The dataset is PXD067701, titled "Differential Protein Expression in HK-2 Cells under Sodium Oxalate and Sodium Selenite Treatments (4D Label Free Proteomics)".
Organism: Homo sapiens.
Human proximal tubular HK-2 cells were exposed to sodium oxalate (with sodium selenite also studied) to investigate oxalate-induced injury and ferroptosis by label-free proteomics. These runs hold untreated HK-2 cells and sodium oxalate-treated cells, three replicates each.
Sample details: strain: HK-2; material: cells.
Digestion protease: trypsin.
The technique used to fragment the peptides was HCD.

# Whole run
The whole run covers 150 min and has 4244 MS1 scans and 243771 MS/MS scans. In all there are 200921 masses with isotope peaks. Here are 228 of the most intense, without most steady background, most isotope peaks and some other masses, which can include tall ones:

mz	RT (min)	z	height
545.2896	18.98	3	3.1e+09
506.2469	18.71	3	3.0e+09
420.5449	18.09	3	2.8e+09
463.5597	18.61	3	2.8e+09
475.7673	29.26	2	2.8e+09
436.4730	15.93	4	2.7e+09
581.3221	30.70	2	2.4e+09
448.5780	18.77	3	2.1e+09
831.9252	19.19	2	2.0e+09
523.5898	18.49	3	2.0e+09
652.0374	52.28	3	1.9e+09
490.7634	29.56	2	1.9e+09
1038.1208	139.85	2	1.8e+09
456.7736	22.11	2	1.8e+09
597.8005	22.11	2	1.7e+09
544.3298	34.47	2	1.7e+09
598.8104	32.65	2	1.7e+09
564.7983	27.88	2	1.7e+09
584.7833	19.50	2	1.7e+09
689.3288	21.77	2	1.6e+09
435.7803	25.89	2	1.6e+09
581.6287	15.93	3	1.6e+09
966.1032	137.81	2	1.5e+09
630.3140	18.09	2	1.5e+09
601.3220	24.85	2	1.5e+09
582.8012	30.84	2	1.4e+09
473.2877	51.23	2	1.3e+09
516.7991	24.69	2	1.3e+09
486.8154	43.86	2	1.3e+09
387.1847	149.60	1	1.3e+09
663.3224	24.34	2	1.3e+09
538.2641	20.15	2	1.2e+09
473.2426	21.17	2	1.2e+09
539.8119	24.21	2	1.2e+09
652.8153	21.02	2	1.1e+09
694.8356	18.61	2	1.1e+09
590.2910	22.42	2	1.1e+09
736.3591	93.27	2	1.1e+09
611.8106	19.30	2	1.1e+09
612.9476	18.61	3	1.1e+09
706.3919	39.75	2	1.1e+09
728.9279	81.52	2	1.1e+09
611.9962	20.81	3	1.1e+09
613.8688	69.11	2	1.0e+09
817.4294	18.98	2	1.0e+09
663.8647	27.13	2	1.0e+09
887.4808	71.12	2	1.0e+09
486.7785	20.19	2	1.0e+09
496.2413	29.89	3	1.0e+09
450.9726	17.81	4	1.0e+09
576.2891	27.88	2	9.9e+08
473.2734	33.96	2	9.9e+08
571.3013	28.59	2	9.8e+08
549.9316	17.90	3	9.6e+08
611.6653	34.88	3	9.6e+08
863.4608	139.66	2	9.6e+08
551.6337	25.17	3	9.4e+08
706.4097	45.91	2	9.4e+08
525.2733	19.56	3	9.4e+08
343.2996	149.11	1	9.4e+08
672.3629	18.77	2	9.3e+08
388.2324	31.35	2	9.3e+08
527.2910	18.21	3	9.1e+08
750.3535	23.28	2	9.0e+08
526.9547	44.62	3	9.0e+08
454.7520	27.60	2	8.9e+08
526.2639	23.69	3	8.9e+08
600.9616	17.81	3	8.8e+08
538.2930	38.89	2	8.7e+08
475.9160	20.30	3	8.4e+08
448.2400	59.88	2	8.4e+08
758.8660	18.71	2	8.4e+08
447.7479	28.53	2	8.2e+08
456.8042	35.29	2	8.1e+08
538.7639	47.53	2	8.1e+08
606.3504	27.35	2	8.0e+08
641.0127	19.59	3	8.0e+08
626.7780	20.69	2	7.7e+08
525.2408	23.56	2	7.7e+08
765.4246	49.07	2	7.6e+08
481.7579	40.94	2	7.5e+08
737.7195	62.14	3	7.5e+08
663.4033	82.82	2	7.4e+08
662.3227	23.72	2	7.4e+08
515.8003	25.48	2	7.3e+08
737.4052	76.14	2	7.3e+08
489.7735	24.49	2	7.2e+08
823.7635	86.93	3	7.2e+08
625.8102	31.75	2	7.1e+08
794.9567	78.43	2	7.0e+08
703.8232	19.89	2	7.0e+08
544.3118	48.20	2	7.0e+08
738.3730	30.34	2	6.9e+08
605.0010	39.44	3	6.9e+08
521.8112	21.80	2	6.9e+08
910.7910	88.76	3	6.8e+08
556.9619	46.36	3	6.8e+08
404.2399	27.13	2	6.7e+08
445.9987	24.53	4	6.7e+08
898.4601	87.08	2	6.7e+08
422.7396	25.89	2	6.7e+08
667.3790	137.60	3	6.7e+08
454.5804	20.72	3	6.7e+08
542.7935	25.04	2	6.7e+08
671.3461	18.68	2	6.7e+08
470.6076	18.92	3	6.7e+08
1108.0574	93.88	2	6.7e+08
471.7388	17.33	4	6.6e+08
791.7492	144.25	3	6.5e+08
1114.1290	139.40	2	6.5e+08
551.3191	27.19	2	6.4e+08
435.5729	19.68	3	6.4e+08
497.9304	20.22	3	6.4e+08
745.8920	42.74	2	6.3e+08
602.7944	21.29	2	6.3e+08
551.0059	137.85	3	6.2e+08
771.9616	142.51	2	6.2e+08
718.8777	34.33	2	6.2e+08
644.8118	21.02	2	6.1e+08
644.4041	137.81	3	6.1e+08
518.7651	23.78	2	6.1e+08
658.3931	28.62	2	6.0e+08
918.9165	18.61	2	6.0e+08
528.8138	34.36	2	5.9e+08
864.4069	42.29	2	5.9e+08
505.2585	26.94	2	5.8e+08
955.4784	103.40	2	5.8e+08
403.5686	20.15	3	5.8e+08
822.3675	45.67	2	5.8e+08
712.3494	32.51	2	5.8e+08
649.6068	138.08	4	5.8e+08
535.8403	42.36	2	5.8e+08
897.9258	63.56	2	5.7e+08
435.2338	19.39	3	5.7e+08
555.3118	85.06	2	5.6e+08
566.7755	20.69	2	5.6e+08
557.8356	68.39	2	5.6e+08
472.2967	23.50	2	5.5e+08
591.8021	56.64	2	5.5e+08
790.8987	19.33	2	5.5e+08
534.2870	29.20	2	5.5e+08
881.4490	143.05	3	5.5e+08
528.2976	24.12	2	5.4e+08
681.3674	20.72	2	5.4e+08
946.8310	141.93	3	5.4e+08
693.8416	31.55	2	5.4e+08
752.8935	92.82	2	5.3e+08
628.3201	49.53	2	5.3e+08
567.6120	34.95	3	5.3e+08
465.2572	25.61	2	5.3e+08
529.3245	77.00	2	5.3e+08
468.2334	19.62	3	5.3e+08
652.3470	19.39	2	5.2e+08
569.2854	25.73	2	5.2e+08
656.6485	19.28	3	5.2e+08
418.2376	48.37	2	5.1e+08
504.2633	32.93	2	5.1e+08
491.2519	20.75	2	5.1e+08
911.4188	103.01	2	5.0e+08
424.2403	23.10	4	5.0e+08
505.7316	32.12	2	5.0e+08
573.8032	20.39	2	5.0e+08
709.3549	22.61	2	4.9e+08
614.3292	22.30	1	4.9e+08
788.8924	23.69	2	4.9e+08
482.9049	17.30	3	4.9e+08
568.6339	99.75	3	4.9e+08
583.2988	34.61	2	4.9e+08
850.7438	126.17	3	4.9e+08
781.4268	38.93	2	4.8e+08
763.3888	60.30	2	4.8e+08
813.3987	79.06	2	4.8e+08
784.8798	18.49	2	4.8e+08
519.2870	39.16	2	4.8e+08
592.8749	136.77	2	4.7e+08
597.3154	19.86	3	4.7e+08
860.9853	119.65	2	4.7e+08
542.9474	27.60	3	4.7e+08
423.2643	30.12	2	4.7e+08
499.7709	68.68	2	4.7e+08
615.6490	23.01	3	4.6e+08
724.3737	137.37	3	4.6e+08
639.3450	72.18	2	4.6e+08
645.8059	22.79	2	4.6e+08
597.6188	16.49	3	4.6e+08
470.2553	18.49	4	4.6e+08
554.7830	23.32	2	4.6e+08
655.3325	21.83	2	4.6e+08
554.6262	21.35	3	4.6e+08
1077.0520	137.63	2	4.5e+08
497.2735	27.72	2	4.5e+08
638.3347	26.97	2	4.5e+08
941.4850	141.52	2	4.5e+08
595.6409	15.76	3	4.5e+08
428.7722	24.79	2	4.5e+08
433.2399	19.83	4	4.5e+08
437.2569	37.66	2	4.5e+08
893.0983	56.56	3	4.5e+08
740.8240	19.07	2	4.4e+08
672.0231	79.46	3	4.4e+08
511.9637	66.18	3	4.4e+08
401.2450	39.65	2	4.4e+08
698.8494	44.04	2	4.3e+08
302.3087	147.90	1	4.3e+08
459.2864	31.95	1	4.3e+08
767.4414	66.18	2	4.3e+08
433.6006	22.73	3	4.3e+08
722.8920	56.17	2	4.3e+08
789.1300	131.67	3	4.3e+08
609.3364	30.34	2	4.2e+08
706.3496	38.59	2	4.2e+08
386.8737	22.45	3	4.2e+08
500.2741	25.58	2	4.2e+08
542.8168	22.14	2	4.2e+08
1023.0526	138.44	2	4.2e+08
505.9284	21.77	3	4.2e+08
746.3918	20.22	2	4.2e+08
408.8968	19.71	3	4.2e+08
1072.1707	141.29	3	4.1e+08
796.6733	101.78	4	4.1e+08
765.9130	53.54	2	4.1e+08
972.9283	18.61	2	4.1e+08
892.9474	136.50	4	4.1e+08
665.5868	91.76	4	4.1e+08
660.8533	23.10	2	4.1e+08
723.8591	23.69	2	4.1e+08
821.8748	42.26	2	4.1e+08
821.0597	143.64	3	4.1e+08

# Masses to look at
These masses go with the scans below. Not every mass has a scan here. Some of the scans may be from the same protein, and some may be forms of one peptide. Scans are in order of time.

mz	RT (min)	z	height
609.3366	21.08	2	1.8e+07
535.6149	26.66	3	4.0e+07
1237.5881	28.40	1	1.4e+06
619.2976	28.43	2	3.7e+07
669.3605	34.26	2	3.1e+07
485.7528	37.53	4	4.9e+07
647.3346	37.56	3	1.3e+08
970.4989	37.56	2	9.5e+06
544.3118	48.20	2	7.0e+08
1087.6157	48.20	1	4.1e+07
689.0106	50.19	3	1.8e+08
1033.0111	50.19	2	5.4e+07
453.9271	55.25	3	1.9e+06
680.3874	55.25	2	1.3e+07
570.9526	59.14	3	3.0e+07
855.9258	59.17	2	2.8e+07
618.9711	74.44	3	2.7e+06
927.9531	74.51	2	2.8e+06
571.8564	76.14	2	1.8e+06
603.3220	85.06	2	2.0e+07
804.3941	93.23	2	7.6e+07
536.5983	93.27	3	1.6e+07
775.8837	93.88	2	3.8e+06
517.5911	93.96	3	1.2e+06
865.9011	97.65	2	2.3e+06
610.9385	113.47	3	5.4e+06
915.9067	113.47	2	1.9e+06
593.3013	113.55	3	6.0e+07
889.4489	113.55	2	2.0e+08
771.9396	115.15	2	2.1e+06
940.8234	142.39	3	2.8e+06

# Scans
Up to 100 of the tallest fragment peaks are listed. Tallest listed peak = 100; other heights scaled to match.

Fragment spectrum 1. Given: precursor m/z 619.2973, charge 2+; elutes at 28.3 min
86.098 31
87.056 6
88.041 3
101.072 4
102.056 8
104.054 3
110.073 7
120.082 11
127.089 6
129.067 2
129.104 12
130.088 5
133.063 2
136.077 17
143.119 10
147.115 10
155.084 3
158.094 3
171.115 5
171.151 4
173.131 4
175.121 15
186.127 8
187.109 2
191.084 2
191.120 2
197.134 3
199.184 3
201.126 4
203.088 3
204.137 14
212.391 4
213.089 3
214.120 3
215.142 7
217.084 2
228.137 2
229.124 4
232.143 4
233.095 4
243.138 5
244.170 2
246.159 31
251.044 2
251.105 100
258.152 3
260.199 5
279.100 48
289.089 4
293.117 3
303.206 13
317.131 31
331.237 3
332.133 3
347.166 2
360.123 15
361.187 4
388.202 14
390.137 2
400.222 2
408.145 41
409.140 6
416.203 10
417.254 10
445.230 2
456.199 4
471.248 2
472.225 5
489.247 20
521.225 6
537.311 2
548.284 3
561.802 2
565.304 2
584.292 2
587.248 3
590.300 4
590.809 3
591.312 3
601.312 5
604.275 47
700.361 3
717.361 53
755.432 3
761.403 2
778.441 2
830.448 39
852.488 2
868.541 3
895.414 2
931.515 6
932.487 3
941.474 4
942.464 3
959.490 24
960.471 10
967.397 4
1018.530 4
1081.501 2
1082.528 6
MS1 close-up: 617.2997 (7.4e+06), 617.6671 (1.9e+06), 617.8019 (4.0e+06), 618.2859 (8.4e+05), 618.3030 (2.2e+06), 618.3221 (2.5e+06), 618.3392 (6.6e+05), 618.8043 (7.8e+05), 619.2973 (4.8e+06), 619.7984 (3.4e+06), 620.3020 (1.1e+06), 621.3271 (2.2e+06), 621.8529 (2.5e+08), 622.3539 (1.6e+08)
Peptide call: DYELIDQDAR
Chance of being right: 0.99
From: Annexin A2 (ANXA2, P07355)
Peaks accounted for:
a2+: 251.105
y6+: 717.361
b2+: 279.100
y5+: 604.275
b3+: 408.145
y7+: 830.448
y2+: 246.159
Imm-L/I: 86.098
y8+: 959.490
y4+: 489.247
Imm-Y: 136.077
y1+: 175.121
Imm-E: 102.056
internal EL-CO: 215.142
b4+: 521.225
internal EL: 243.138
y4-NH3+: 472.225
y3+: 361.187
Imm-Q: 101.072
y8-H2O+: 941.474
internal YE: 293.117
a1+: 88.041
y8-NH3+: 942.464
y5-NH3+: 587.248
y1-NH3+: 158.094
y8-H2O++: 471.248
b3-H2O+: 390.137

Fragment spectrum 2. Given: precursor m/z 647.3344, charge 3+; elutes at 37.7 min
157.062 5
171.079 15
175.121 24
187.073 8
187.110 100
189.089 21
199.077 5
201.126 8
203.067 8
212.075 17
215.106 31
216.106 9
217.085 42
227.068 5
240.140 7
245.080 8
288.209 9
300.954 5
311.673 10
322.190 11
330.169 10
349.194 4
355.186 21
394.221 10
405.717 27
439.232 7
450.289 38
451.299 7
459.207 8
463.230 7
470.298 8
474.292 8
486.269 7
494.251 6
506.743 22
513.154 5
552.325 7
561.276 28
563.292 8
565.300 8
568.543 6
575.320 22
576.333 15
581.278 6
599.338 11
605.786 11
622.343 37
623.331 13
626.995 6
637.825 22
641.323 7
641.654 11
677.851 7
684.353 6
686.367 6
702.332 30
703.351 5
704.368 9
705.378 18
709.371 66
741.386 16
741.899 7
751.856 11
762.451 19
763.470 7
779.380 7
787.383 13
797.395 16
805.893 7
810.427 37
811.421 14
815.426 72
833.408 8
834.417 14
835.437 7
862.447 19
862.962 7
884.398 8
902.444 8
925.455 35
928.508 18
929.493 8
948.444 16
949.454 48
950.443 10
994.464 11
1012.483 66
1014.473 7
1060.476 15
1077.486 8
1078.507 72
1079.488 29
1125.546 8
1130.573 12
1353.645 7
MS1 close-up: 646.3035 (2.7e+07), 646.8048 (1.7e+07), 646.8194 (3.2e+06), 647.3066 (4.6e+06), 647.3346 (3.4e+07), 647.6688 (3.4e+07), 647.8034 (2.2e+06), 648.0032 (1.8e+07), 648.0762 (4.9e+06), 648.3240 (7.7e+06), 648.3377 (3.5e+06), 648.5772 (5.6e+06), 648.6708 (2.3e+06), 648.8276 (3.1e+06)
Peptide call: TDLEKDIISDTSGDFRK
Chance of being right: 0.99
From: Annexin A2 (ANXA2, P07355) (or a close relative)
Peaks accounted for:
b7+: 815.426
y6+: 709.371
y9+: 1012.483
b2+: 217.085
y3+: 450.289
y5+: 622.343
y7+: 810.427
y8+: 925.455
b6+: 702.332
y7++: 405.717
y9++: 506.743
y6++: 355.186
a2+: 189.089
y15++: 862.447
b8+: 928.508
b7-H2O+: 797.395
y13++: 741.386
b10+: 1130.573
parent-NH3+++: 641.654
y9-H2O+: 994.464
y5++: 311.673
b3+: 330.169
y10+: 1125.546
internal IS: 201.126
y4+: 565.300
b4+: 459.207
y10++: 563.292
internal SD: 203.067
y12+: 1353.645
y14++: 805.893
parent-H2O+++: 641.323
y8++: 463.230
b2-H2O+: 199.077

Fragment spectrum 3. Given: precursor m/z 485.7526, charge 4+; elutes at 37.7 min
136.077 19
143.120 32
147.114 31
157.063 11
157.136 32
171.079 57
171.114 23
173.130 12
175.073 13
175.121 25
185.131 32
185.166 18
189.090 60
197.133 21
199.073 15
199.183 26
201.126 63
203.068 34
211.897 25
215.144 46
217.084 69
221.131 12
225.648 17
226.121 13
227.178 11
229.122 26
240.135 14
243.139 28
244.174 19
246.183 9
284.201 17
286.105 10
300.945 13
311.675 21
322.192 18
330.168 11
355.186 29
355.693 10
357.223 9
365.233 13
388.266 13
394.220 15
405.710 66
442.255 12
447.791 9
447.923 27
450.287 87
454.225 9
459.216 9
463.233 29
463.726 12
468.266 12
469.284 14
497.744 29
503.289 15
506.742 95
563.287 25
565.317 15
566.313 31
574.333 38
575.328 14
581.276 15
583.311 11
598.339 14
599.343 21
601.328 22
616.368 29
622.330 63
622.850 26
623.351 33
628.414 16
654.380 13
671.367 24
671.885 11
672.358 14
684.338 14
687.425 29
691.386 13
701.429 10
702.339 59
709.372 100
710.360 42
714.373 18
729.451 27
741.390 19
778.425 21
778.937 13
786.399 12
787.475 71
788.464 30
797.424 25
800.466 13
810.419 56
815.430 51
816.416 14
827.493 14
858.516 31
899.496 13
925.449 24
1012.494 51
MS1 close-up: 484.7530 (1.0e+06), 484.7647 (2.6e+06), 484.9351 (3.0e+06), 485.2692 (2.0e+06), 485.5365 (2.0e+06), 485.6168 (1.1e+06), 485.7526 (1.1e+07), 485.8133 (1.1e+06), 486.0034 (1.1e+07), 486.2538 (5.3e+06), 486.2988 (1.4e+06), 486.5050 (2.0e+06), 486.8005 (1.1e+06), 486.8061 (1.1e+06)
Same neutral mass as scan 2, at another charge and at about the same time. Recurring here: scan 2's y7+, y7++, y8+, y8++, y9+, y9++, y10++ and y13++.
Peptide call: TDLEKDIISDTSGDFRK
Chance of being right: 0.99
From: Annexin A2 (ANXA2, P07355) (or a close relative)
Peaks accounted for:
y6+: 709.372
y9++: 506.742
y3+: 450.287
b2+: 217.084
y7++: 405.710
y5+: 622.330
a2+: 189.090
b6+: 702.339
y7+: 810.419
b7+: 815.430
y9+: 1012.494
y1+: 147.114
y9-H2O++: 497.744
y8++: 463.233
y6++: 355.186
b7-H2O+: 797.424
y10++: 563.287
y8+: 925.449
y5++: 311.675
y13++: 741.390
y3++: 225.648
b2-H2O+: 199.073
y4+: 565.317
b6-H2O+: 684.338
b3+: 330.168
b4+: 459.216
y8-H2O++: 454.225

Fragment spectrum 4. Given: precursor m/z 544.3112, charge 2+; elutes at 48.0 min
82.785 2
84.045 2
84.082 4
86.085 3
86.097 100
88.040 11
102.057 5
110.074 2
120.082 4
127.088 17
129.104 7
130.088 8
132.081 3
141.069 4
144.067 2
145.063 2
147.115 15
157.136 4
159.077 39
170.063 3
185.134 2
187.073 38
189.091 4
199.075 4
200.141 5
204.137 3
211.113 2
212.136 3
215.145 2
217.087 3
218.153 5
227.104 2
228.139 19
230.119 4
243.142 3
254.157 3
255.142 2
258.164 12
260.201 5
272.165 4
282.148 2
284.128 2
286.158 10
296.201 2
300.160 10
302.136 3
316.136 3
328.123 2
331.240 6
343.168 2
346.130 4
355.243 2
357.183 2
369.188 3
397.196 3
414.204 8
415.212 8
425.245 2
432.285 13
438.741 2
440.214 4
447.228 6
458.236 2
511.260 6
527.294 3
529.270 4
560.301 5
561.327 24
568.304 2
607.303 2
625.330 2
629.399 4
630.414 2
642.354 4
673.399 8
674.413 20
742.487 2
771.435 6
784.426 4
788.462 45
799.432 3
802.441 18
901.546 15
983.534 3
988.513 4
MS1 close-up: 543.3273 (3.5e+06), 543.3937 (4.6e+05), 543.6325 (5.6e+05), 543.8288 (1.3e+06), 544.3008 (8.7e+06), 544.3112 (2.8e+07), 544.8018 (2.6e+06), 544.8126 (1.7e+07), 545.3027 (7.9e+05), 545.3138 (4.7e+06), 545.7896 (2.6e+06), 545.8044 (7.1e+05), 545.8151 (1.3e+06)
Peptide call: DALNIETAIK
Chance of being right: 0.99
From: Annexin A2 (ANXA2, P07355) (or a close relative)
Peaks accounted for:
Imm-L/I: 86.097
y7+: 788.462
a2+: 159.077
b2+: 187.073
y5+: 561.327
y6+: 674.413
internal LN: 228.139
y1+: 147.115
y8+: 901.546
y4+: 432.285
a1+: 88.040
b3+: 300.160
y1-NH3+: 130.088
b4+: 414.204
y1-H2O+: 129.104
y7-NH3+: 771.435
y3+: 331.240
internal LN-CO: 200.141
y2+: 260.201
Imm-E: 102.057
a3+: 272.165
Imm-K-NH3: 84.082
internal ETA: 302.136
b5+: 527.294
internal NIE: 357.183
internal ETA-H2O: 284.128
b3-H2O+: 282.148
Imm-E-H2O: 84.045

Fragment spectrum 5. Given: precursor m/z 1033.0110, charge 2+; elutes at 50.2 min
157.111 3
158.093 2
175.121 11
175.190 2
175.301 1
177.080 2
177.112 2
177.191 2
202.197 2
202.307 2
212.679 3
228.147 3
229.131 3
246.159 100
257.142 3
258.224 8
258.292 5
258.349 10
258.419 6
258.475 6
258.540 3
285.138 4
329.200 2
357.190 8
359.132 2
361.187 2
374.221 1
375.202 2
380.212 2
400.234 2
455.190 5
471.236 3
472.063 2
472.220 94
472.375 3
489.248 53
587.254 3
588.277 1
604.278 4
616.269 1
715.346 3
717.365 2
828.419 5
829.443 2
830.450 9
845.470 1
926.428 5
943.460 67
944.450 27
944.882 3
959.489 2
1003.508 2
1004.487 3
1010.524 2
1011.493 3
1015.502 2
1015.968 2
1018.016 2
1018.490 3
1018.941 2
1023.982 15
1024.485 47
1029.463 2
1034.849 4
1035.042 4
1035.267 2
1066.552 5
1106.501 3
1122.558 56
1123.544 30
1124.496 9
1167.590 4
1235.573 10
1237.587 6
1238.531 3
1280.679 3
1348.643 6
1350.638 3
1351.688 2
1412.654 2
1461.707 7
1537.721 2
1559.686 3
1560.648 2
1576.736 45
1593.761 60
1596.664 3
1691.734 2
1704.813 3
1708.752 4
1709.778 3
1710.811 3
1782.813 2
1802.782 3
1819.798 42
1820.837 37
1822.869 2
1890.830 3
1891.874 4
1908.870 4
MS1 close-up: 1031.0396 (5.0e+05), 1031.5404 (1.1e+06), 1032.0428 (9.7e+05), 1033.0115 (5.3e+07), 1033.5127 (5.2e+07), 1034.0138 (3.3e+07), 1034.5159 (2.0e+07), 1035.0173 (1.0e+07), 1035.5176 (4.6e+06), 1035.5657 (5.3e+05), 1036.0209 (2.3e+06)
Against scan 1, the neutral mass is about 827.43 Da heavier. The peaks in common include that scan's y1+, y2+, y3+, y4+, y5+, y6+, y7+ and y8+. Shifted by that mass: scan 1's b3+ to 1235.573 (b11+ here), b4+ to 1348.643 (b12+ here).
Peptide call: RAEDGSVIDYELIDQDAR
Chance of being right: 0.99
From: Annexin A2 (ANXA2, P07355)
Peaks accounted for:
y2+: 246.159
b4+: 472.220
b9+: 943.460
y14+: 1593.761
y9+: 1122.558
y4+: 489.248
parent-NH3++: 1024.485
b14+: 1576.736
y16-NH3+: 1820.837
parent-H2O++: 1023.982
y1+: 175.121
b11+: 1235.573
y7+: 830.450
b3+: 357.190
b13+: 1461.707
b12+: 1348.643
y10+: 1237.587
b4-NH3+: 455.190
b8+: 828.419
b9-NH3+: 926.428
y5+: 604.278
y17-NH3+: 1891.874
y17+: 1908.870
b7+: 715.346
y1-H2O+: 157.111
y4-H2O+: 471.236
y5-NH3+: 587.254
y11+: 1350.638
b10+: 1106.501
b16-NH3+: 1802.782
y2-NH3+: 229.131
b15+: 1704.813
b2+: 228.147
y1-NH3+: 158.093
y3+: 361.187
y8+: 959.489
y6+: 717.365
a3+: 329.200
b6+: 616.269
a6+: 588.277

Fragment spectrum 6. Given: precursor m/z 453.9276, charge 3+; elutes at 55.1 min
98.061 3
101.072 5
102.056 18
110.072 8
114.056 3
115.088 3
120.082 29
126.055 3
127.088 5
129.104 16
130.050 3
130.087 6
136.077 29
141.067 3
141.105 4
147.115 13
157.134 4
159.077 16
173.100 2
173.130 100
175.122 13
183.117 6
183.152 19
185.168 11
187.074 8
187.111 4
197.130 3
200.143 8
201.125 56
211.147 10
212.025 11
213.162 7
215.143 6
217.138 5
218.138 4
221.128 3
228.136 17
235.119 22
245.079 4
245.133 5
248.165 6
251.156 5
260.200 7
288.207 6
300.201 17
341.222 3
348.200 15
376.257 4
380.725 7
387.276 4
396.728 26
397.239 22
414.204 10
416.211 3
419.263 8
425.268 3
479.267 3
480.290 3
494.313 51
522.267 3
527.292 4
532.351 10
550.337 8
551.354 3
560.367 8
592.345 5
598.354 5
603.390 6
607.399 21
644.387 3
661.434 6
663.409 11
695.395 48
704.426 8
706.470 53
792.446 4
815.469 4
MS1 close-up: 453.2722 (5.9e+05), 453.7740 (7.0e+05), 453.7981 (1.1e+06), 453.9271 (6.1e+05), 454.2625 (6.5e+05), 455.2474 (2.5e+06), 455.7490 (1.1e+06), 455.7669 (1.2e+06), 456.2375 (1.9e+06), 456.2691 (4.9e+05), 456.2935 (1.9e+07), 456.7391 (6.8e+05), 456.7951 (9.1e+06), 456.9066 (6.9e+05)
Against scan 4, the neutral mass is about 272.15 Da heavier. The peaks in common include scan 4's b2+, b4+, b5+ and y1+. Shifted by that mass: scan 4's y2+ to 532.351 (y4+ here), y3+ to 603.390 (y5+ here), y4+ to 704.426 (y6+ here).
Peptide call: DALNIETAIK(+43.01)TK
Chance of being right: 0.90
From: Annexin A2 (ANXA2, P07355) (or a close relative)
Peaks accounted for:
y3-H2O++: 201.125
Imm-E: 102.056
y1-H2O+: 129.104
a2+: 159.077
y1+: 147.115
b4+: 414.204
y4+: 532.351
b2+: 187.074
y3+: 419.263
y6+: 704.426
y2+: 248.165
y5+: 603.390
y1-NH3+: 130.087
b5+: 527.292
y7-H2O+: 815.469

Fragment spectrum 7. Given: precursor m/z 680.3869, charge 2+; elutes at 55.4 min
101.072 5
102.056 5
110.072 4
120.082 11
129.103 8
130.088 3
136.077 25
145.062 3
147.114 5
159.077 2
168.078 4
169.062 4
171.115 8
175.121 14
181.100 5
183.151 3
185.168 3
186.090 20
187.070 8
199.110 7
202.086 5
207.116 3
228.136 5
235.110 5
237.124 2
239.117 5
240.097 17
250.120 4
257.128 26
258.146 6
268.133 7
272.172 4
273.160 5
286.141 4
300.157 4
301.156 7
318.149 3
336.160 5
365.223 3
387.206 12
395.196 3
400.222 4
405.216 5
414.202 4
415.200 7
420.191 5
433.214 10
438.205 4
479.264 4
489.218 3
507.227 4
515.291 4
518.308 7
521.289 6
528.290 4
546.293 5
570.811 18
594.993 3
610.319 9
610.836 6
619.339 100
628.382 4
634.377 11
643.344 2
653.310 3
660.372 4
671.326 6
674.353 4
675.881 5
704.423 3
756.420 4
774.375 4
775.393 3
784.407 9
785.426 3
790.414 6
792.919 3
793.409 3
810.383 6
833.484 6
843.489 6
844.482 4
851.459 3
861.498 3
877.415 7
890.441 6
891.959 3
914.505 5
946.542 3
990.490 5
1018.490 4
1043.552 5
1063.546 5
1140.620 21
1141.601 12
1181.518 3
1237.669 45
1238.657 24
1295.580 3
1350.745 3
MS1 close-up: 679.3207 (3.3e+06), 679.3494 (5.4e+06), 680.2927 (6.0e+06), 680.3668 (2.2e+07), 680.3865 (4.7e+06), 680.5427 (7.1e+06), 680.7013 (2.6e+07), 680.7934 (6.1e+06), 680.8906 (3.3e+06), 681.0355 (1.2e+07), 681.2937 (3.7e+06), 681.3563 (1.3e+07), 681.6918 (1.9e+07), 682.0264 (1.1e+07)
Peptide call: DALNIETAIK(+43.01)TK
Chance of being right: 0.35
From: Annexin A2 (ANXA2, P07355) (or a close relative), if the peptide is right
Peaks accounted for:
b2+: 187.070
y1-H2O+: 129.103
y7+: 833.484
y1+: 147.114
Imm-E: 102.056
b4+: 414.202
b2-H2O+: 169.062
b3+: 300.157
y1-NH3+: 130.088
y8+: 946.542
y6+: 704.423
a2+: 159.077

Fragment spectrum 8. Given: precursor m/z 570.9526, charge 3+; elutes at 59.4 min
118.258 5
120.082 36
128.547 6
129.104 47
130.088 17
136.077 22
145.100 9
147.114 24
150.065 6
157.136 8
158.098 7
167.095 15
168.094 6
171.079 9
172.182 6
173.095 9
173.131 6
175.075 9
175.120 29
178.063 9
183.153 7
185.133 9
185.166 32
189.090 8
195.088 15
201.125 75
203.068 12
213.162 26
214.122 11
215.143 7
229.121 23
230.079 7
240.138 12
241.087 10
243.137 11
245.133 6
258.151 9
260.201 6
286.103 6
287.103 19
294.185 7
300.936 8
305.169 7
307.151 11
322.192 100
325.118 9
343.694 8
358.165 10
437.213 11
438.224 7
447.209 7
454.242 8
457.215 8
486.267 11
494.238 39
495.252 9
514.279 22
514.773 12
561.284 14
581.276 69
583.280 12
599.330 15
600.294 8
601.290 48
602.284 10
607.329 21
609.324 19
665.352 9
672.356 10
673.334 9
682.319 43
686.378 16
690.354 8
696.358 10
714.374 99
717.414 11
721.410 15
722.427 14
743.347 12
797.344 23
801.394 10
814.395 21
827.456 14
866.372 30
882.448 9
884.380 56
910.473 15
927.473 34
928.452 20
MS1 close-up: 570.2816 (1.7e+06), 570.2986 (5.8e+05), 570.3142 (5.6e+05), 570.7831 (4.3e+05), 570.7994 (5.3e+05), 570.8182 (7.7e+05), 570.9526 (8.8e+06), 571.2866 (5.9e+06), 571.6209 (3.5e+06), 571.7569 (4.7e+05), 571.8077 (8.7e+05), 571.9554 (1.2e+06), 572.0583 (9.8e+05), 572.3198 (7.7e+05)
Peptide call: DLEKDIISDTSGDFR
Chance of being right: 0.99
From: Annexin A2 (ANXA2, P07355) (or a close relative)
Peaks accounted for:
y2+: 322.192
b6+: 714.374
a2+: 201.125
y5+: 581.276
y8+: 884.380
b5+: 601.290
y6+: 682.319
y4+: 494.238
Imm-F: 120.082
y8-H2O+: 866.372
y1+: 175.120
b2+: 229.121
y7+: 797.344
a6+: 686.378
b7+: 827.456
b5-H2O+: 583.280
internal SD: 203.068
y3+: 437.213
b4+: 486.267
internal LE: 243.137
b6-H2O+: 696.358
b3+: 358.165
internal TS-H2O: 171.079
b11-H2O++: 600.294
internal TS: 189.090
internal LE-CO: 215.143

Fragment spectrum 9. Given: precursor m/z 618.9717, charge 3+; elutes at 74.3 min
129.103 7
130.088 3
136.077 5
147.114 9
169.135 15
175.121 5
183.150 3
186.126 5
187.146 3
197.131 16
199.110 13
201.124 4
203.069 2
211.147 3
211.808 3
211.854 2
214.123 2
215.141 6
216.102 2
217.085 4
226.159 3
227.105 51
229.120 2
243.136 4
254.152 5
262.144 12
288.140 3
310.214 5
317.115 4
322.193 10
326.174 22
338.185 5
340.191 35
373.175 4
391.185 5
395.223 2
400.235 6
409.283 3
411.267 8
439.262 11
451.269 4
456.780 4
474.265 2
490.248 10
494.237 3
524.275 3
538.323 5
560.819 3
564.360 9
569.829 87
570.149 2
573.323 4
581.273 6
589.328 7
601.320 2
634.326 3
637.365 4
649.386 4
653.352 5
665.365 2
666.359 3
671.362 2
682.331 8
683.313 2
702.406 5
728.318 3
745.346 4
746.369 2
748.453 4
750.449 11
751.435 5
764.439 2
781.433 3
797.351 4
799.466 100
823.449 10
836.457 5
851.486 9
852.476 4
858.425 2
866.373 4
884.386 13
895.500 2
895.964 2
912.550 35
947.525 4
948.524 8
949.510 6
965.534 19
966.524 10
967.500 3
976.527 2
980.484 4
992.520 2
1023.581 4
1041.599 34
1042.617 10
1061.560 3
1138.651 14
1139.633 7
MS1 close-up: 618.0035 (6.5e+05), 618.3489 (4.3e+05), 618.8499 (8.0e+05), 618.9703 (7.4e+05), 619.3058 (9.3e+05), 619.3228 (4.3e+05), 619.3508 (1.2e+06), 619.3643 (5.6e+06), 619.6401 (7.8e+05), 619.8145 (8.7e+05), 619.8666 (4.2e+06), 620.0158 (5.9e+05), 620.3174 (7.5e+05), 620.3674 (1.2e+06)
Peptide call: TDLEK(+43.01)DIISDTSGDFR
Chance of being right: 0.25
Other candidates: (+43.01)-TDLEKDIISDTSGDFR - 0.10
The peaks do not settle the modification site.
From: Annexin A2 (ANXA2, P07355) (or a close relative), if the peptide is right
Peaks accounted for (first sequence):
y8+: 884.386
y2+: 322.193
y6+: 682.331
y5+: 581.273
y1+: 175.121
b2+: 217.085
b6++: 373.175
y8-H2O+: 866.373
y7+: 797.351
b6+: 745.346
y4+: 494.237
b6-NH3+: 728.318
b7+: 858.425

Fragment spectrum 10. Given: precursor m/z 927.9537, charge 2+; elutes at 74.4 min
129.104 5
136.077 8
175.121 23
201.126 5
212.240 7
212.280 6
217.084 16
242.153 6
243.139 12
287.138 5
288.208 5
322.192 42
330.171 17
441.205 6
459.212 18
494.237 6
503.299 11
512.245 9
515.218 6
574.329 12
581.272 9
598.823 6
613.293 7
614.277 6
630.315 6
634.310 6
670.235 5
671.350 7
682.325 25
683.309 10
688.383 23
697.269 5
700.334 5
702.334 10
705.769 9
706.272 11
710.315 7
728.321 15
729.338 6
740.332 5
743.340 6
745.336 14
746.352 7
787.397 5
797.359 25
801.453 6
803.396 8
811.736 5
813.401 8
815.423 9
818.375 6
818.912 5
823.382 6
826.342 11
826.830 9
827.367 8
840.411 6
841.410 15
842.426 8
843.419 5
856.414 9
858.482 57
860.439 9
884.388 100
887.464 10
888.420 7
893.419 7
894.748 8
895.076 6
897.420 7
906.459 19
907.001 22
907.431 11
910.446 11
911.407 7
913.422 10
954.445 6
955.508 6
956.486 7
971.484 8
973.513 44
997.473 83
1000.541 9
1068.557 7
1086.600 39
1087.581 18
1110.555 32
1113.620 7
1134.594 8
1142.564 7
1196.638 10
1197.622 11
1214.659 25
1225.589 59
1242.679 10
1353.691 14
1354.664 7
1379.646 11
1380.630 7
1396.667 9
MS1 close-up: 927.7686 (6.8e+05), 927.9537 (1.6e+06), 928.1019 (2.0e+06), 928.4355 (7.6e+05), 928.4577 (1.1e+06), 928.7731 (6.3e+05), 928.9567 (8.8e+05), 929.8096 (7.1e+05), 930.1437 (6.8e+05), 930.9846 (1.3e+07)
Compared with scan 3, this peptide measures about 85.09 Da lighter. Shared peaks include that scan's b2+, b3+ and b4+.
Peptide call: TDLEK(+43.01)DIISDTSGDFR
Chance of being right: 0.90
From: Annexin A2 (ANXA2, P07355) (or a close relative)
Peaks accounted for:
y8+: 884.388
y9+: 997.473
y11+: 1225.589
y2+: 322.192
y10+: 1110.555
y6+: 682.325
y7+: 797.359
y1+: 175.121
b4+: 459.212
b3+: 330.171
b2+: 217.084
b6-NH3+: 728.321
b7-NH3+: 841.410
b6+: 745.336
y12-NH3+: 1379.646
y5+: 581.272
y12+: 1396.667
y11++: 613.293
y4+: 494.237
b7-H2O+: 840.411
b5+: 630.315
b4-H2O+: 441.205

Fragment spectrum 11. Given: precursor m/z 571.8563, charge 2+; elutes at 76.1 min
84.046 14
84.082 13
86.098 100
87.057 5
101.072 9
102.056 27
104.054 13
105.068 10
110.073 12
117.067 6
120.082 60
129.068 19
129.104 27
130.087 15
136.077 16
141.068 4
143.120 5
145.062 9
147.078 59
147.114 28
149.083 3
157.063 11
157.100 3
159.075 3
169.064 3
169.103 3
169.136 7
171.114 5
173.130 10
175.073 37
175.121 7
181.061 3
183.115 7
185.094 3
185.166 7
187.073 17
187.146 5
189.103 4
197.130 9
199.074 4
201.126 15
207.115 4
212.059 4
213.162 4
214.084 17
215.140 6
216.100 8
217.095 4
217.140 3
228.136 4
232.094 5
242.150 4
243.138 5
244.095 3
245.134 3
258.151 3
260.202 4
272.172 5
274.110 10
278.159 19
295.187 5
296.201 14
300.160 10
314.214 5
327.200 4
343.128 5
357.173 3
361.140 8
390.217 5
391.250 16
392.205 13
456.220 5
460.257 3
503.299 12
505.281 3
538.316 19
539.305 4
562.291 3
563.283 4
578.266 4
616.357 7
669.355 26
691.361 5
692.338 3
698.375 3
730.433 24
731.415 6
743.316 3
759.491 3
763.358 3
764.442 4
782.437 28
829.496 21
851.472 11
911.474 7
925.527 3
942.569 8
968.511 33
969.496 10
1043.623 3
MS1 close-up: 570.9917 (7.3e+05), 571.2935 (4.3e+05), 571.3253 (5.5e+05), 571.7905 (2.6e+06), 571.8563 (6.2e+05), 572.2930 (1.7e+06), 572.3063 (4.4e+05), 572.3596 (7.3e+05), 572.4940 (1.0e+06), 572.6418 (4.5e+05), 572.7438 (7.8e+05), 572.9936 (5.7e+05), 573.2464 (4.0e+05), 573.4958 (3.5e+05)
Peptide call: VTIVNILTNR
Chance of being right: 0.95
From: Annexin A2 (ANXA2, P07355)
Peaks accounted for:
Imm-L/I: 86.098
y6+: 730.433
y7+: 829.496
b2+: 201.126
b3-H2O+: 296.201
y4+: 503.299
a2+: 173.130
y8+: 942.569
b2-H2O+: 183.115
y1+: 175.121
y3+: 390.217
Imm-N: 87.057
b3+: 314.214
y9+: 1043.623

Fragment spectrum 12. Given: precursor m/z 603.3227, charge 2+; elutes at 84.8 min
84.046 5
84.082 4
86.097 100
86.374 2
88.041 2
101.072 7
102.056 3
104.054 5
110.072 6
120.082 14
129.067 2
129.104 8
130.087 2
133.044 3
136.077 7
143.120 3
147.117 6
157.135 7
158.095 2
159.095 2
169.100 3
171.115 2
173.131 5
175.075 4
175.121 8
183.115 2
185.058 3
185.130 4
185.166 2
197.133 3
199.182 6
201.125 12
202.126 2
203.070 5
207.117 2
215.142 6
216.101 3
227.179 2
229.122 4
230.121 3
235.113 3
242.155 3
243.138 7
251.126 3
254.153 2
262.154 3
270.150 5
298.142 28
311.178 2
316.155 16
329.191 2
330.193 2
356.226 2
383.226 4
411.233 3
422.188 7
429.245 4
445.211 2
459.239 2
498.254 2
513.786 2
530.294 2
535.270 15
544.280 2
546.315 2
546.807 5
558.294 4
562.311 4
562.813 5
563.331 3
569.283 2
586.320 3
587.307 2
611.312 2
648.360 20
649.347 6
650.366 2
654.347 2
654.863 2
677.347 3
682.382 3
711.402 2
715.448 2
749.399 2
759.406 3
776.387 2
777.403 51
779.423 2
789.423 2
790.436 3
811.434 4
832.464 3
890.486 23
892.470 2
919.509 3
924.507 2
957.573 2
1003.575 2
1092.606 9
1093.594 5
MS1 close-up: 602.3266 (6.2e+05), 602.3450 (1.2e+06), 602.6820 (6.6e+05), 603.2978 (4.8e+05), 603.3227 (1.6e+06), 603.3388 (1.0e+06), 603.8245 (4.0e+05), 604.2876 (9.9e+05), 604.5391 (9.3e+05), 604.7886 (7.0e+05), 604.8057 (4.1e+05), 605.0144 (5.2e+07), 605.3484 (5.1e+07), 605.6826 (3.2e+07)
Peptide call: DSLIEIIC(+57.02)SR
Chance of being right: 0.99
From: Annexin A2 (ANXA2, P07355) (or a close relative)
Peaks accounted for:
Imm-L/I: 86.097
y6+: 777.403
b3-H2O+: 298.142
y7+: 890.486
y5+: 648.360
b3+: 316.155
y4+: 535.270
internal SL: 201.125
y1+: 175.121
y3+: 422.188
internal IE: 243.138
internal LI-CO: 199.182
internal IE-CO: 215.142
internal SL-CO: 173.131
b2+: 203.070
Imm-E-H2O: 84.046
b4+: 429.245
b5+: 558.294
a2+: 175.075
b4-H2O+: 411.233
y2+: 262.154
Imm-C(cam): 133.044
Imm-E: 102.056
b2-H2O+: 185.058
internal SL-H2O: 183.115
internal LIE: 356.226
internal SL iso1: 202.126
y8+: 1003.575
internal LI: 227.179
a1+: 88.041
y1-NH3+: 158.095

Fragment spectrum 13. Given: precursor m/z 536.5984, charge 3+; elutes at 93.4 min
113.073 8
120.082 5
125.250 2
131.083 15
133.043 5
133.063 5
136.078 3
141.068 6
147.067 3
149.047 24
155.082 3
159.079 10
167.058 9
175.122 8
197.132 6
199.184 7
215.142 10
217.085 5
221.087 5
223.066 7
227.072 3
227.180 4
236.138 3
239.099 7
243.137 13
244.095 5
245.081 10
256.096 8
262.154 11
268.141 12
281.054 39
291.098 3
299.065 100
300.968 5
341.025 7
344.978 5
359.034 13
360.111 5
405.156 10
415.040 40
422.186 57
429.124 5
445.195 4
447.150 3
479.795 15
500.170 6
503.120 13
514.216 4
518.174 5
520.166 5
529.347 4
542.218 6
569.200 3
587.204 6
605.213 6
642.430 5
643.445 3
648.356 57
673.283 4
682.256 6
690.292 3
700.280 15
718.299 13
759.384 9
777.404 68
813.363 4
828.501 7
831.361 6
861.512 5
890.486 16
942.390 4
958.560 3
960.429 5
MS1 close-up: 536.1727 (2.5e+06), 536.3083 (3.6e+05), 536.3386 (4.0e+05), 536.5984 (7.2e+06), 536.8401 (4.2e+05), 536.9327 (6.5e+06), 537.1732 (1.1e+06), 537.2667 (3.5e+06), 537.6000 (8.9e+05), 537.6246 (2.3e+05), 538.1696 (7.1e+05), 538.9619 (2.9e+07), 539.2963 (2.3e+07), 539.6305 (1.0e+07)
Against scan 12, the neutral mass is about 402.14 Da heavier. Recurring here: that scan's y1+, y2+, y3+, y5+, y6+ and y7+. Shifted by that mass: that scan's b2+ to 605.213 (b6+ here), b3+ to 718.299 (b7+ here), b5+ to 960.429 (b9+ here).
Peptide call: GTDEDSLIEIIC(+57.02)SR
Chance of being right: 0.99
From: Annexin A2 (ANXA2, P07355) (or a close relative)
Peaks accounted for:
y6+: 777.404
y5+: 648.356
y3+: 422.186
y7+: 890.486
b7-H2O+: 700.280
a2+: 131.083
b7+: 718.299
internal IE: 243.137
y4++: 268.141
y2+: 262.154
internal DE: 245.081
y3-NH3+: 405.156
internal IE-CO: 215.142
b2+: 159.079
y6-H2O+: 759.384
y1+: 175.122
b3-H2O+: 256.096
internal LI-CO: 199.184
b2-H2O+: 141.068
b5-H2O+: 500.170
b6-H2O+: 587.204
b6+: 605.213
internal TD: 217.085
internal DED: 360.111
b5+: 518.174
Imm-C(cam): 133.043
b9+: 960.429
internal LI: 227.180
b8-H2O+: 813.363

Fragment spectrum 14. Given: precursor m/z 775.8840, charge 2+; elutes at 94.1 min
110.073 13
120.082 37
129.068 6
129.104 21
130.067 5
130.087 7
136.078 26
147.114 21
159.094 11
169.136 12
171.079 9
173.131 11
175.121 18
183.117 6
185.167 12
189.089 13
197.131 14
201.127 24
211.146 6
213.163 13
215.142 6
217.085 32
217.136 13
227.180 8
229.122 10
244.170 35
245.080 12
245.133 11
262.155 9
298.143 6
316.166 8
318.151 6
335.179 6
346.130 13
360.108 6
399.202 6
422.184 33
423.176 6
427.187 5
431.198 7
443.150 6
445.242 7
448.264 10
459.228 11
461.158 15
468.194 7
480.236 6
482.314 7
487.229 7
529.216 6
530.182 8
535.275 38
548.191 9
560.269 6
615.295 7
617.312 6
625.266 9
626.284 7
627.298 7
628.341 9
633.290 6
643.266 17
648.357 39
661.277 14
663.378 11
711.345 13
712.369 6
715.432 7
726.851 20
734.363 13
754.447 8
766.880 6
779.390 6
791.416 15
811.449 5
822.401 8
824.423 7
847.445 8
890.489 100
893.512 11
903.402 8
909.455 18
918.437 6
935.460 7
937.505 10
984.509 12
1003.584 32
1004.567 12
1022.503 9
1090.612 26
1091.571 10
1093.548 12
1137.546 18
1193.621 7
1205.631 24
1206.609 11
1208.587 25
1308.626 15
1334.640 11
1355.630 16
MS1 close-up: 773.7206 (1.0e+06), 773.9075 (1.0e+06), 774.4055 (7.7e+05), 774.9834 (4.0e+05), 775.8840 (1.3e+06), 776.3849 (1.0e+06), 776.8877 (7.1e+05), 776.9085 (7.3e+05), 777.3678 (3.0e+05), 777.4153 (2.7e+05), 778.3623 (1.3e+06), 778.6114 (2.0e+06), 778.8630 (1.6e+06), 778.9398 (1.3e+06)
Relative to scan 13, the neutral mass is about 57.02 Da lighter. Shared peaks include that scan's y1+, y2+, y3+, y5+ and y7+. Shifted by that mass: scan 13's b5+ to 461.158 (b4+ here), b6+ to 548.191 (b5+ here), b7+ to 661.277 (b6+ here), b9+ to 903.402 (b8+ here).
Peptide call: TDEDSLIEIIC(+57.02)SR
Chance of being right: 0.99
From: Annexin A2 (ANXA2, P07355) (or a close relative)
Peaks accounted for:
y7+: 890.489
y5+: 648.357
y4+: 535.275
y3+: 422.184
b2+: 217.085
y8+: 1003.584
y9+: 1090.612
y10+: 1205.631
y1+: 175.121
b6-H2O+: 643.266
b4+: 461.158
b6+: 661.277
b3+: 346.130
a2+: 189.089
y2+: 262.155
b5+: 548.191
b5-H2O+: 530.182
b8+: 903.402
parent-H2O++: 766.880
internal DED: 360.108
b4-H2O+: 443.150

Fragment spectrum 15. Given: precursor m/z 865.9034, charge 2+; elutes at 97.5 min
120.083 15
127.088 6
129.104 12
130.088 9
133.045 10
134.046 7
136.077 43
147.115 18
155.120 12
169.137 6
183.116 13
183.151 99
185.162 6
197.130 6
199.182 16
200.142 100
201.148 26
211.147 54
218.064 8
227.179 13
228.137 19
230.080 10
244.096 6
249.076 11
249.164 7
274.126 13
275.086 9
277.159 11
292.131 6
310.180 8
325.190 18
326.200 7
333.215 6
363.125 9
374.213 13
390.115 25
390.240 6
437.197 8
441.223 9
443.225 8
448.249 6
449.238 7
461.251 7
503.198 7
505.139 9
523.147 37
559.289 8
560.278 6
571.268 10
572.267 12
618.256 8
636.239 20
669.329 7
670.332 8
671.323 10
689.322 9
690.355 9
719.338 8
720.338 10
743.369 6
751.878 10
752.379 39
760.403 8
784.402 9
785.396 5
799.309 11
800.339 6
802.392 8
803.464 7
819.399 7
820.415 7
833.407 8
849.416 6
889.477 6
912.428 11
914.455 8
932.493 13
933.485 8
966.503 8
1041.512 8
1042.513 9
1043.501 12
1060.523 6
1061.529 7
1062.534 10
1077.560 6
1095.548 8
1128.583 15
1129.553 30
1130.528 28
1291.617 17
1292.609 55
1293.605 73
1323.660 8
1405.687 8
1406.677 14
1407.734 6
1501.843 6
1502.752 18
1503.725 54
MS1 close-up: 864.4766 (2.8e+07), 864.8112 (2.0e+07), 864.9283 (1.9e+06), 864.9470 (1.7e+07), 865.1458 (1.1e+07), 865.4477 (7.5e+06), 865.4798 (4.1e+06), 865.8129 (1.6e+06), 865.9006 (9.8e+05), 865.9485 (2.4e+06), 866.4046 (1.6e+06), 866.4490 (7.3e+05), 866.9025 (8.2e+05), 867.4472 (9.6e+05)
Peptide call: GDYQK(+43.01)ALLYLC(+57.02)GGDD
Chance of being right: 0.35
From: Annexin A2 (ANXA2, P07355) (or a close relative), if the peptide is right
Peaks accounted for:
Imm-Y: 136.077
y5+: 523.147
y6+: 636.239
b8+: 932.493
y2+: 249.076
y7+: 799.309
Imm-C(cam): 133.045
y4+: 363.125
y5-H2O+: 505.139
y12-H2O++: 689.322
b7-NH3+: 802.392
b9+: 1095.548
b5-NH3+: 618.256
b8-H2O+: 914.455
b7+: 819.399
y1+: 134.046
b9-H2O+: 1077.560

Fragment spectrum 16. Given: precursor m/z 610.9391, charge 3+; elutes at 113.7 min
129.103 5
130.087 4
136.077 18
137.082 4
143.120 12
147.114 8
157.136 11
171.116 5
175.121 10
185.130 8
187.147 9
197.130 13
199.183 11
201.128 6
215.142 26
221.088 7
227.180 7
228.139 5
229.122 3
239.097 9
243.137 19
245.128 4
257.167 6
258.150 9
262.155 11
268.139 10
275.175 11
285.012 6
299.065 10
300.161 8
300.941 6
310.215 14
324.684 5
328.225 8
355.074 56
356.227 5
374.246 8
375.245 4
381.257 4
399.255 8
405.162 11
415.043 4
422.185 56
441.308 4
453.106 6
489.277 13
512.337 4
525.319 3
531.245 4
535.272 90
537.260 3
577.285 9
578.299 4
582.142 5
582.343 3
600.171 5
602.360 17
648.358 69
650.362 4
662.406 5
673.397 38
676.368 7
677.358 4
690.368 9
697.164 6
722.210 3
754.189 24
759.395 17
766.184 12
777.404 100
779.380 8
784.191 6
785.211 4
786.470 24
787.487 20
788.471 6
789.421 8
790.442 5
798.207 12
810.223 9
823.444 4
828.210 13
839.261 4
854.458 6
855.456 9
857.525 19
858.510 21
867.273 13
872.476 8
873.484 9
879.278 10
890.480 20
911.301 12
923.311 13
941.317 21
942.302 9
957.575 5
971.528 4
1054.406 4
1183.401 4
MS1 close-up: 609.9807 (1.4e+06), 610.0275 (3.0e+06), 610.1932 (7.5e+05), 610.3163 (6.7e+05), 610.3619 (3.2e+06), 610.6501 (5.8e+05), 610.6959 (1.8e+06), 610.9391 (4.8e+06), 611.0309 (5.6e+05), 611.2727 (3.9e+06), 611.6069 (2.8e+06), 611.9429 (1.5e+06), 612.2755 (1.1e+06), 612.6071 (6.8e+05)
Relative to scan 13, the neutral mass is about 223.02 Da heavier. Recurring here: that scan's y1+, y2+, y3+, y4++, y5+, y6+ and y7+. Moved by the same mass: scan 13's b7+ to 941.317 (b9+ here).
Peptide call: GLGTDEDSLIEIIC(+57.02)SR plus an iron(III) ion in place of three protons (+52.911 Da), site not determined
Chance of being right: 0.90
From: Annexin A2 (ANXA2, P07355) (or a close relative)
Peaks accounted for:
y6+: 777.404
y4+: 535.272
y5+: 648.358
y3+: 422.185
b9+: 941.317
y7+: 890.480
y6-H2O+: 759.395
b9-H2O+: 923.311
a2+: 143.120
y3-NH3+: 405.162
y2+: 262.155
y1+: 175.121
y4++: 268.139
b8-H2O+: 810.223
y7-H2O+: 872.476
b2+: 171.116
y5++: 324.684
b3+: 228.139
y2-NH3+: 245.128
b10+: 1054.406

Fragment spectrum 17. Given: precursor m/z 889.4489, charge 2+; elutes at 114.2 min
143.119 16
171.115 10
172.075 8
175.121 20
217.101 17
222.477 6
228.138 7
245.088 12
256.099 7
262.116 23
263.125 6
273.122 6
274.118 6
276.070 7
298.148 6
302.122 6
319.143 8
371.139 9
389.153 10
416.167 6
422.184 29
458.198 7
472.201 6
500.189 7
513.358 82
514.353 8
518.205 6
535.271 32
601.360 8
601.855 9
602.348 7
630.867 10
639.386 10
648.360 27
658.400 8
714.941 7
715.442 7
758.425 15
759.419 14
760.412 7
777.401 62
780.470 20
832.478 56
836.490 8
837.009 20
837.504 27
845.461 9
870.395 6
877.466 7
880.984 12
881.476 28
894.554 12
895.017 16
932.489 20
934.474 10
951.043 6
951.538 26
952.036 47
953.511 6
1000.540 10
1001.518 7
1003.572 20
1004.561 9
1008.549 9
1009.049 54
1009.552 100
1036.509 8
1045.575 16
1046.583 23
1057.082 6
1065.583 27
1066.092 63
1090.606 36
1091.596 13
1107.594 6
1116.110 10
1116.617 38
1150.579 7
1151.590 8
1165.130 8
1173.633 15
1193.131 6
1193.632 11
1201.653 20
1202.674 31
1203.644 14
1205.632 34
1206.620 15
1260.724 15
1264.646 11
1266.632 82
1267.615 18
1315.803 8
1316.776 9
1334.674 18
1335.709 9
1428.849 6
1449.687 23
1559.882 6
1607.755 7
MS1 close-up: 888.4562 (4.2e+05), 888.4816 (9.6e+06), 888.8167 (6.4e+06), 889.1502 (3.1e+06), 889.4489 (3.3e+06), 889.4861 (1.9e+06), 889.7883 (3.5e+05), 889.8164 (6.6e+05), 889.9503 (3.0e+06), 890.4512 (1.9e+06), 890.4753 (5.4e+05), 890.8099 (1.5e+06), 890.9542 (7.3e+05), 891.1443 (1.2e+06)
Against scan 16, the neutral mass is about 52.91 Da lighter. The peaks in common include scan 16's b2+, b3+, y1+, y3+, y4+, y5+ and y6+.
Peptide call: GLGTDEDSLIEIIC(+57.02)SR
Chance of being right: 0.99
From: Annexin A2 (ANXA2, P07355) (or a close relative)
Peaks accounted for:
y6+: 777.401
y9+: 1090.606
y10+: 1205.632
y4+: 535.271
y3+: 422.184
y5+: 648.360
y8+: 1003.572
y1+: 175.121
y11+: 1334.674
a2+: 143.119
b2+: 171.115
b3+: 228.138
b9-H2O+: 870.395

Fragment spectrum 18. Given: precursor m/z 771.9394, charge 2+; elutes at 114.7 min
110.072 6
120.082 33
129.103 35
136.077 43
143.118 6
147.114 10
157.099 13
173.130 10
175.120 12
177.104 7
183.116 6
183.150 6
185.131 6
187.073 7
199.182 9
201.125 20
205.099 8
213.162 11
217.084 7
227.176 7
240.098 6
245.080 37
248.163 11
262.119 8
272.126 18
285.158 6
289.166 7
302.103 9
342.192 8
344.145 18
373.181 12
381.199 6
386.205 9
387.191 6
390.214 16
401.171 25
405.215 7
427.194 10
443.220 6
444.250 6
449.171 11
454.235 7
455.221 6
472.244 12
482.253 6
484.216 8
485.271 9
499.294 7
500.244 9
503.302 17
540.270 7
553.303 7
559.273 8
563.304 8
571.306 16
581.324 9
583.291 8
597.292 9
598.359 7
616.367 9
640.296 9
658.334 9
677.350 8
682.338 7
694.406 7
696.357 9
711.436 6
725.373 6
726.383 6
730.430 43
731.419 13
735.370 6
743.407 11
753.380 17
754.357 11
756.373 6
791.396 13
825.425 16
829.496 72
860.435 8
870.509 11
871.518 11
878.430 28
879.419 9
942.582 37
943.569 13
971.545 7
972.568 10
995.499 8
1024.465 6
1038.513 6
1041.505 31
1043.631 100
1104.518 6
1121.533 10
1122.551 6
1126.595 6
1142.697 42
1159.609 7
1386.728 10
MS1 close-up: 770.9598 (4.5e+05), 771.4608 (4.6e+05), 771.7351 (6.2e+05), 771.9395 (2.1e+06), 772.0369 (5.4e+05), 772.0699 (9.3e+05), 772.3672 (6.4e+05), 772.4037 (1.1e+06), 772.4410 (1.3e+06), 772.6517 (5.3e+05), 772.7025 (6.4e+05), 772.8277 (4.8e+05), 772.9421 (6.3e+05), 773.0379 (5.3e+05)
Against scan 11, the neutral mass is about 400.17 Da heavier. Shared peaks include that scan's y1+, y3+, y4+, y6+, y7+, y8+ and y9+.
Peptide call: GVDEVTIVNILTNR
Chance of being right: 0.99
From: Annexin A2 (ANXA2, P07355)
Peaks accounted for:
y9+: 1043.631
y7+: 829.496
y6+: 730.430
y10+: 1142.697
y8+: 942.582
a2+: 129.103
b4+: 401.171
b3+: 272.126
y4+: 503.302
y3+: 390.214
b2+: 157.099
y3-NH3+: 373.181
a5+: 472.244
y1+: 175.120
b7-H2O+: 696.357
b5+: 500.244
y2+: 289.166
internal VDEV: 443.220

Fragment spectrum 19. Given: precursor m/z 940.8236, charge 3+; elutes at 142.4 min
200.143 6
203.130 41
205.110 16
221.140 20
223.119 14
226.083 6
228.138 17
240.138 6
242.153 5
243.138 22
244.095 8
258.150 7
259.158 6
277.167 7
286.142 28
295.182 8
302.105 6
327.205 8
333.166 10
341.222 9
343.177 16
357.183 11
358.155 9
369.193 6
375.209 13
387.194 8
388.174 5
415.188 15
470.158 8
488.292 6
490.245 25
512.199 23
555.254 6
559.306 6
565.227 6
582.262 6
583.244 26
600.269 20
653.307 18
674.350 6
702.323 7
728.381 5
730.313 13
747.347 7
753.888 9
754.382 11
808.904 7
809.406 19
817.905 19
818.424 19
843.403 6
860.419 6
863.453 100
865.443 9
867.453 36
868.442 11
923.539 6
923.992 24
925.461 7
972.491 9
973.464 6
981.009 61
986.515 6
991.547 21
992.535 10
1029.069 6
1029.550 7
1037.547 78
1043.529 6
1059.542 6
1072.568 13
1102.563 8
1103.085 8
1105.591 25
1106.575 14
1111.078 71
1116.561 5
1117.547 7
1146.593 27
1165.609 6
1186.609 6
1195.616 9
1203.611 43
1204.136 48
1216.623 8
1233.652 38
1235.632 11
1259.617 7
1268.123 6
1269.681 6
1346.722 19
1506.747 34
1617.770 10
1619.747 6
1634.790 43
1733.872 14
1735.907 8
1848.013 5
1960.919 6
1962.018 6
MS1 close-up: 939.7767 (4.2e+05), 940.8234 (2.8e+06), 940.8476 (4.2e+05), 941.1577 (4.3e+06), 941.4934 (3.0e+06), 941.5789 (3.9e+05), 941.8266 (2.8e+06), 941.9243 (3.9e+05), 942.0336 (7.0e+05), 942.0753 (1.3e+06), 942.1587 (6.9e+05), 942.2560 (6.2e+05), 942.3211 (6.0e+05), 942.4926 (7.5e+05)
Peptide call: GDLENAFLNLVQC(+57.02)IQNKPLYFAD(-18.01)R
Chance of being right: 0.85
From: Annexin A2 (ANXA2, P07355)
Peaks accounted for:
y7+: 863.453
y17++: 1037.547
y18++: 1111.078
y16++: 981.009
y13+: 1634.790
y20++: 1203.611
y10+: 1233.652
y14++: 867.453
y12+: 1506.747
b3+: 286.142
y19++: 1146.593
b6-NH3+: 583.244
y9+: 1105.591
y4+: 490.245
y15++: 923.992
b5-NH3+: 512.199
y8+: 991.547
b6+: 600.269
y13++: 817.905
y11+: 1346.722
y13-NH3++: 809.406
y5+: 653.307
y3+: 343.177
b4+: 415.188
y14+: 1733.872
b7-NH3+: 730.313
y13-NH3+: 1617.770
internal LNL: 341.222
y12++: 753.888
y16-NH3++: 972.491
y18-NH3++: 1102.563
y10-NH3+: 1216.623
internal EN: 244.095
internal NLV: 327.205
y21-NH3++: 1259.617
y13-H2O++: 808.904
y21++: 1268.123
b6-H2O+: 582.262
b11+: 1186.609
b8-NH3+: 843.403
b8+: 860.419
internal FLNL: 488.292
internal EN-H2O: 226.083
internal IQ: 242.153

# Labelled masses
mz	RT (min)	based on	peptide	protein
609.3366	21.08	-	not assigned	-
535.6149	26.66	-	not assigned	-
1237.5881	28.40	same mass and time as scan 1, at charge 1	DYELIDQDAR	ANXA2
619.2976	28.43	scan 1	DYELIDQDAR	ANXA2
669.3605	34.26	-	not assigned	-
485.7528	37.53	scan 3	TDLEKDIISDTSGDFRK	ANXA2 (or a close relative)
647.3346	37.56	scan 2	TDLEKDIISDTSGDFRK	ANXA2 (or a close relative)
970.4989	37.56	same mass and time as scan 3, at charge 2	TDLEKDIISDTSGDFRK	ANXA2 (or a close relative)
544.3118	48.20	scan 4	DALNIETAIK	ANXA2 (or a close relative)
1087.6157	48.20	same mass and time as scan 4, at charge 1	DALNIETAIK	ANXA2 (or a close relative)
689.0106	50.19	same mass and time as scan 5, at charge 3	RAEDGSVIDYELIDQDAR	ANXA2
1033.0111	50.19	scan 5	RAEDGSVIDYELIDQDAR	ANXA2
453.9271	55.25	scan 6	DALNIETAIK(+43.01)TK	ANXA2 (or a close relative)
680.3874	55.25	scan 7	DALNIETAIK(+43.01)TK (only a guess)	ANXA2 (or a close relative), if the peptide is right
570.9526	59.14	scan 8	DLEKDIISDTSGDFR	ANXA2 (or a close relative)
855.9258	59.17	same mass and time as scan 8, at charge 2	DLEKDIISDTSGDFR	ANXA2 (or a close relative)
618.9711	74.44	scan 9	TDLEK(+43.01)DIISDTSGDFR (only a guess)	ANXA2 (or a close relative), if the peptide is right
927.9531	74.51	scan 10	TDLEK(+43.01)DIISDTSGDFR	ANXA2 (or a close relative)
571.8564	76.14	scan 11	VTIVNILTNR	ANXA2
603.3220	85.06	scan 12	DSLIEIIC(+57.02)SR	ANXA2 (or a close relative)
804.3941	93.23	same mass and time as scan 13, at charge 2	GTDEDSLIEIIC(+57.02)SR	ANXA2 (or a close relative)
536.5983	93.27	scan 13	GTDEDSLIEIIC(+57.02)SR	ANXA2 (or a close relative)
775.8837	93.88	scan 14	TDEDSLIEIIC(+57.02)SR	ANXA2 (or a close relative)
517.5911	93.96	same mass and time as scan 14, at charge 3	TDEDSLIEIIC(+57.02)SR	ANXA2 (or a close relative)
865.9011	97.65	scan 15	GDYQK(+43.01)ALLYLC(+57.02)GGDD (only a guess)	ANXA2 (or a close relative), if the peptide is right
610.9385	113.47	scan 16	GLGTDEDSLIEIIC(+57.02)SR with an iron(III) ion in place of three protons (+52.911 Da) (unlocalised)	ANXA2 (or a close relative)
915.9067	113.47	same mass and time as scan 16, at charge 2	GLGTDEDSLIEIIC(+57.02)SR + an iron(III) ion in place of three protons (+52.911 Da) (site open)	ANXA2 (or a close relative)
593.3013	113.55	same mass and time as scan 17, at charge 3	GLGTDEDSLIEIIC(+57.02)SR	ANXA2 (or a close relative)
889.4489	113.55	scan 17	GLGTDEDSLIEIIC(+57.02)SR	ANXA2 (or a close relative)
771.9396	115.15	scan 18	GVDEVTIVNILTNR	ANXA2
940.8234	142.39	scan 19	GDLENAFLNLVQC(+57.02)IQNKPLYFAD(-18.01)R	ANXA2

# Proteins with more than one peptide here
- Scans 1, 2, 3, 4, 5, 6, 8, 10, 11, 12, 13, 14, 16, 17, 18 and 19: 14 peptides of Annexin A2 (ANXA2, P07355). These scans cover residues 38-63, 120-135, 153-169, 179-196 and 250-273 of its 339 residues. 9 of the peptides could also come from a close relative. Scans 7, 9 and 15 may belong here too.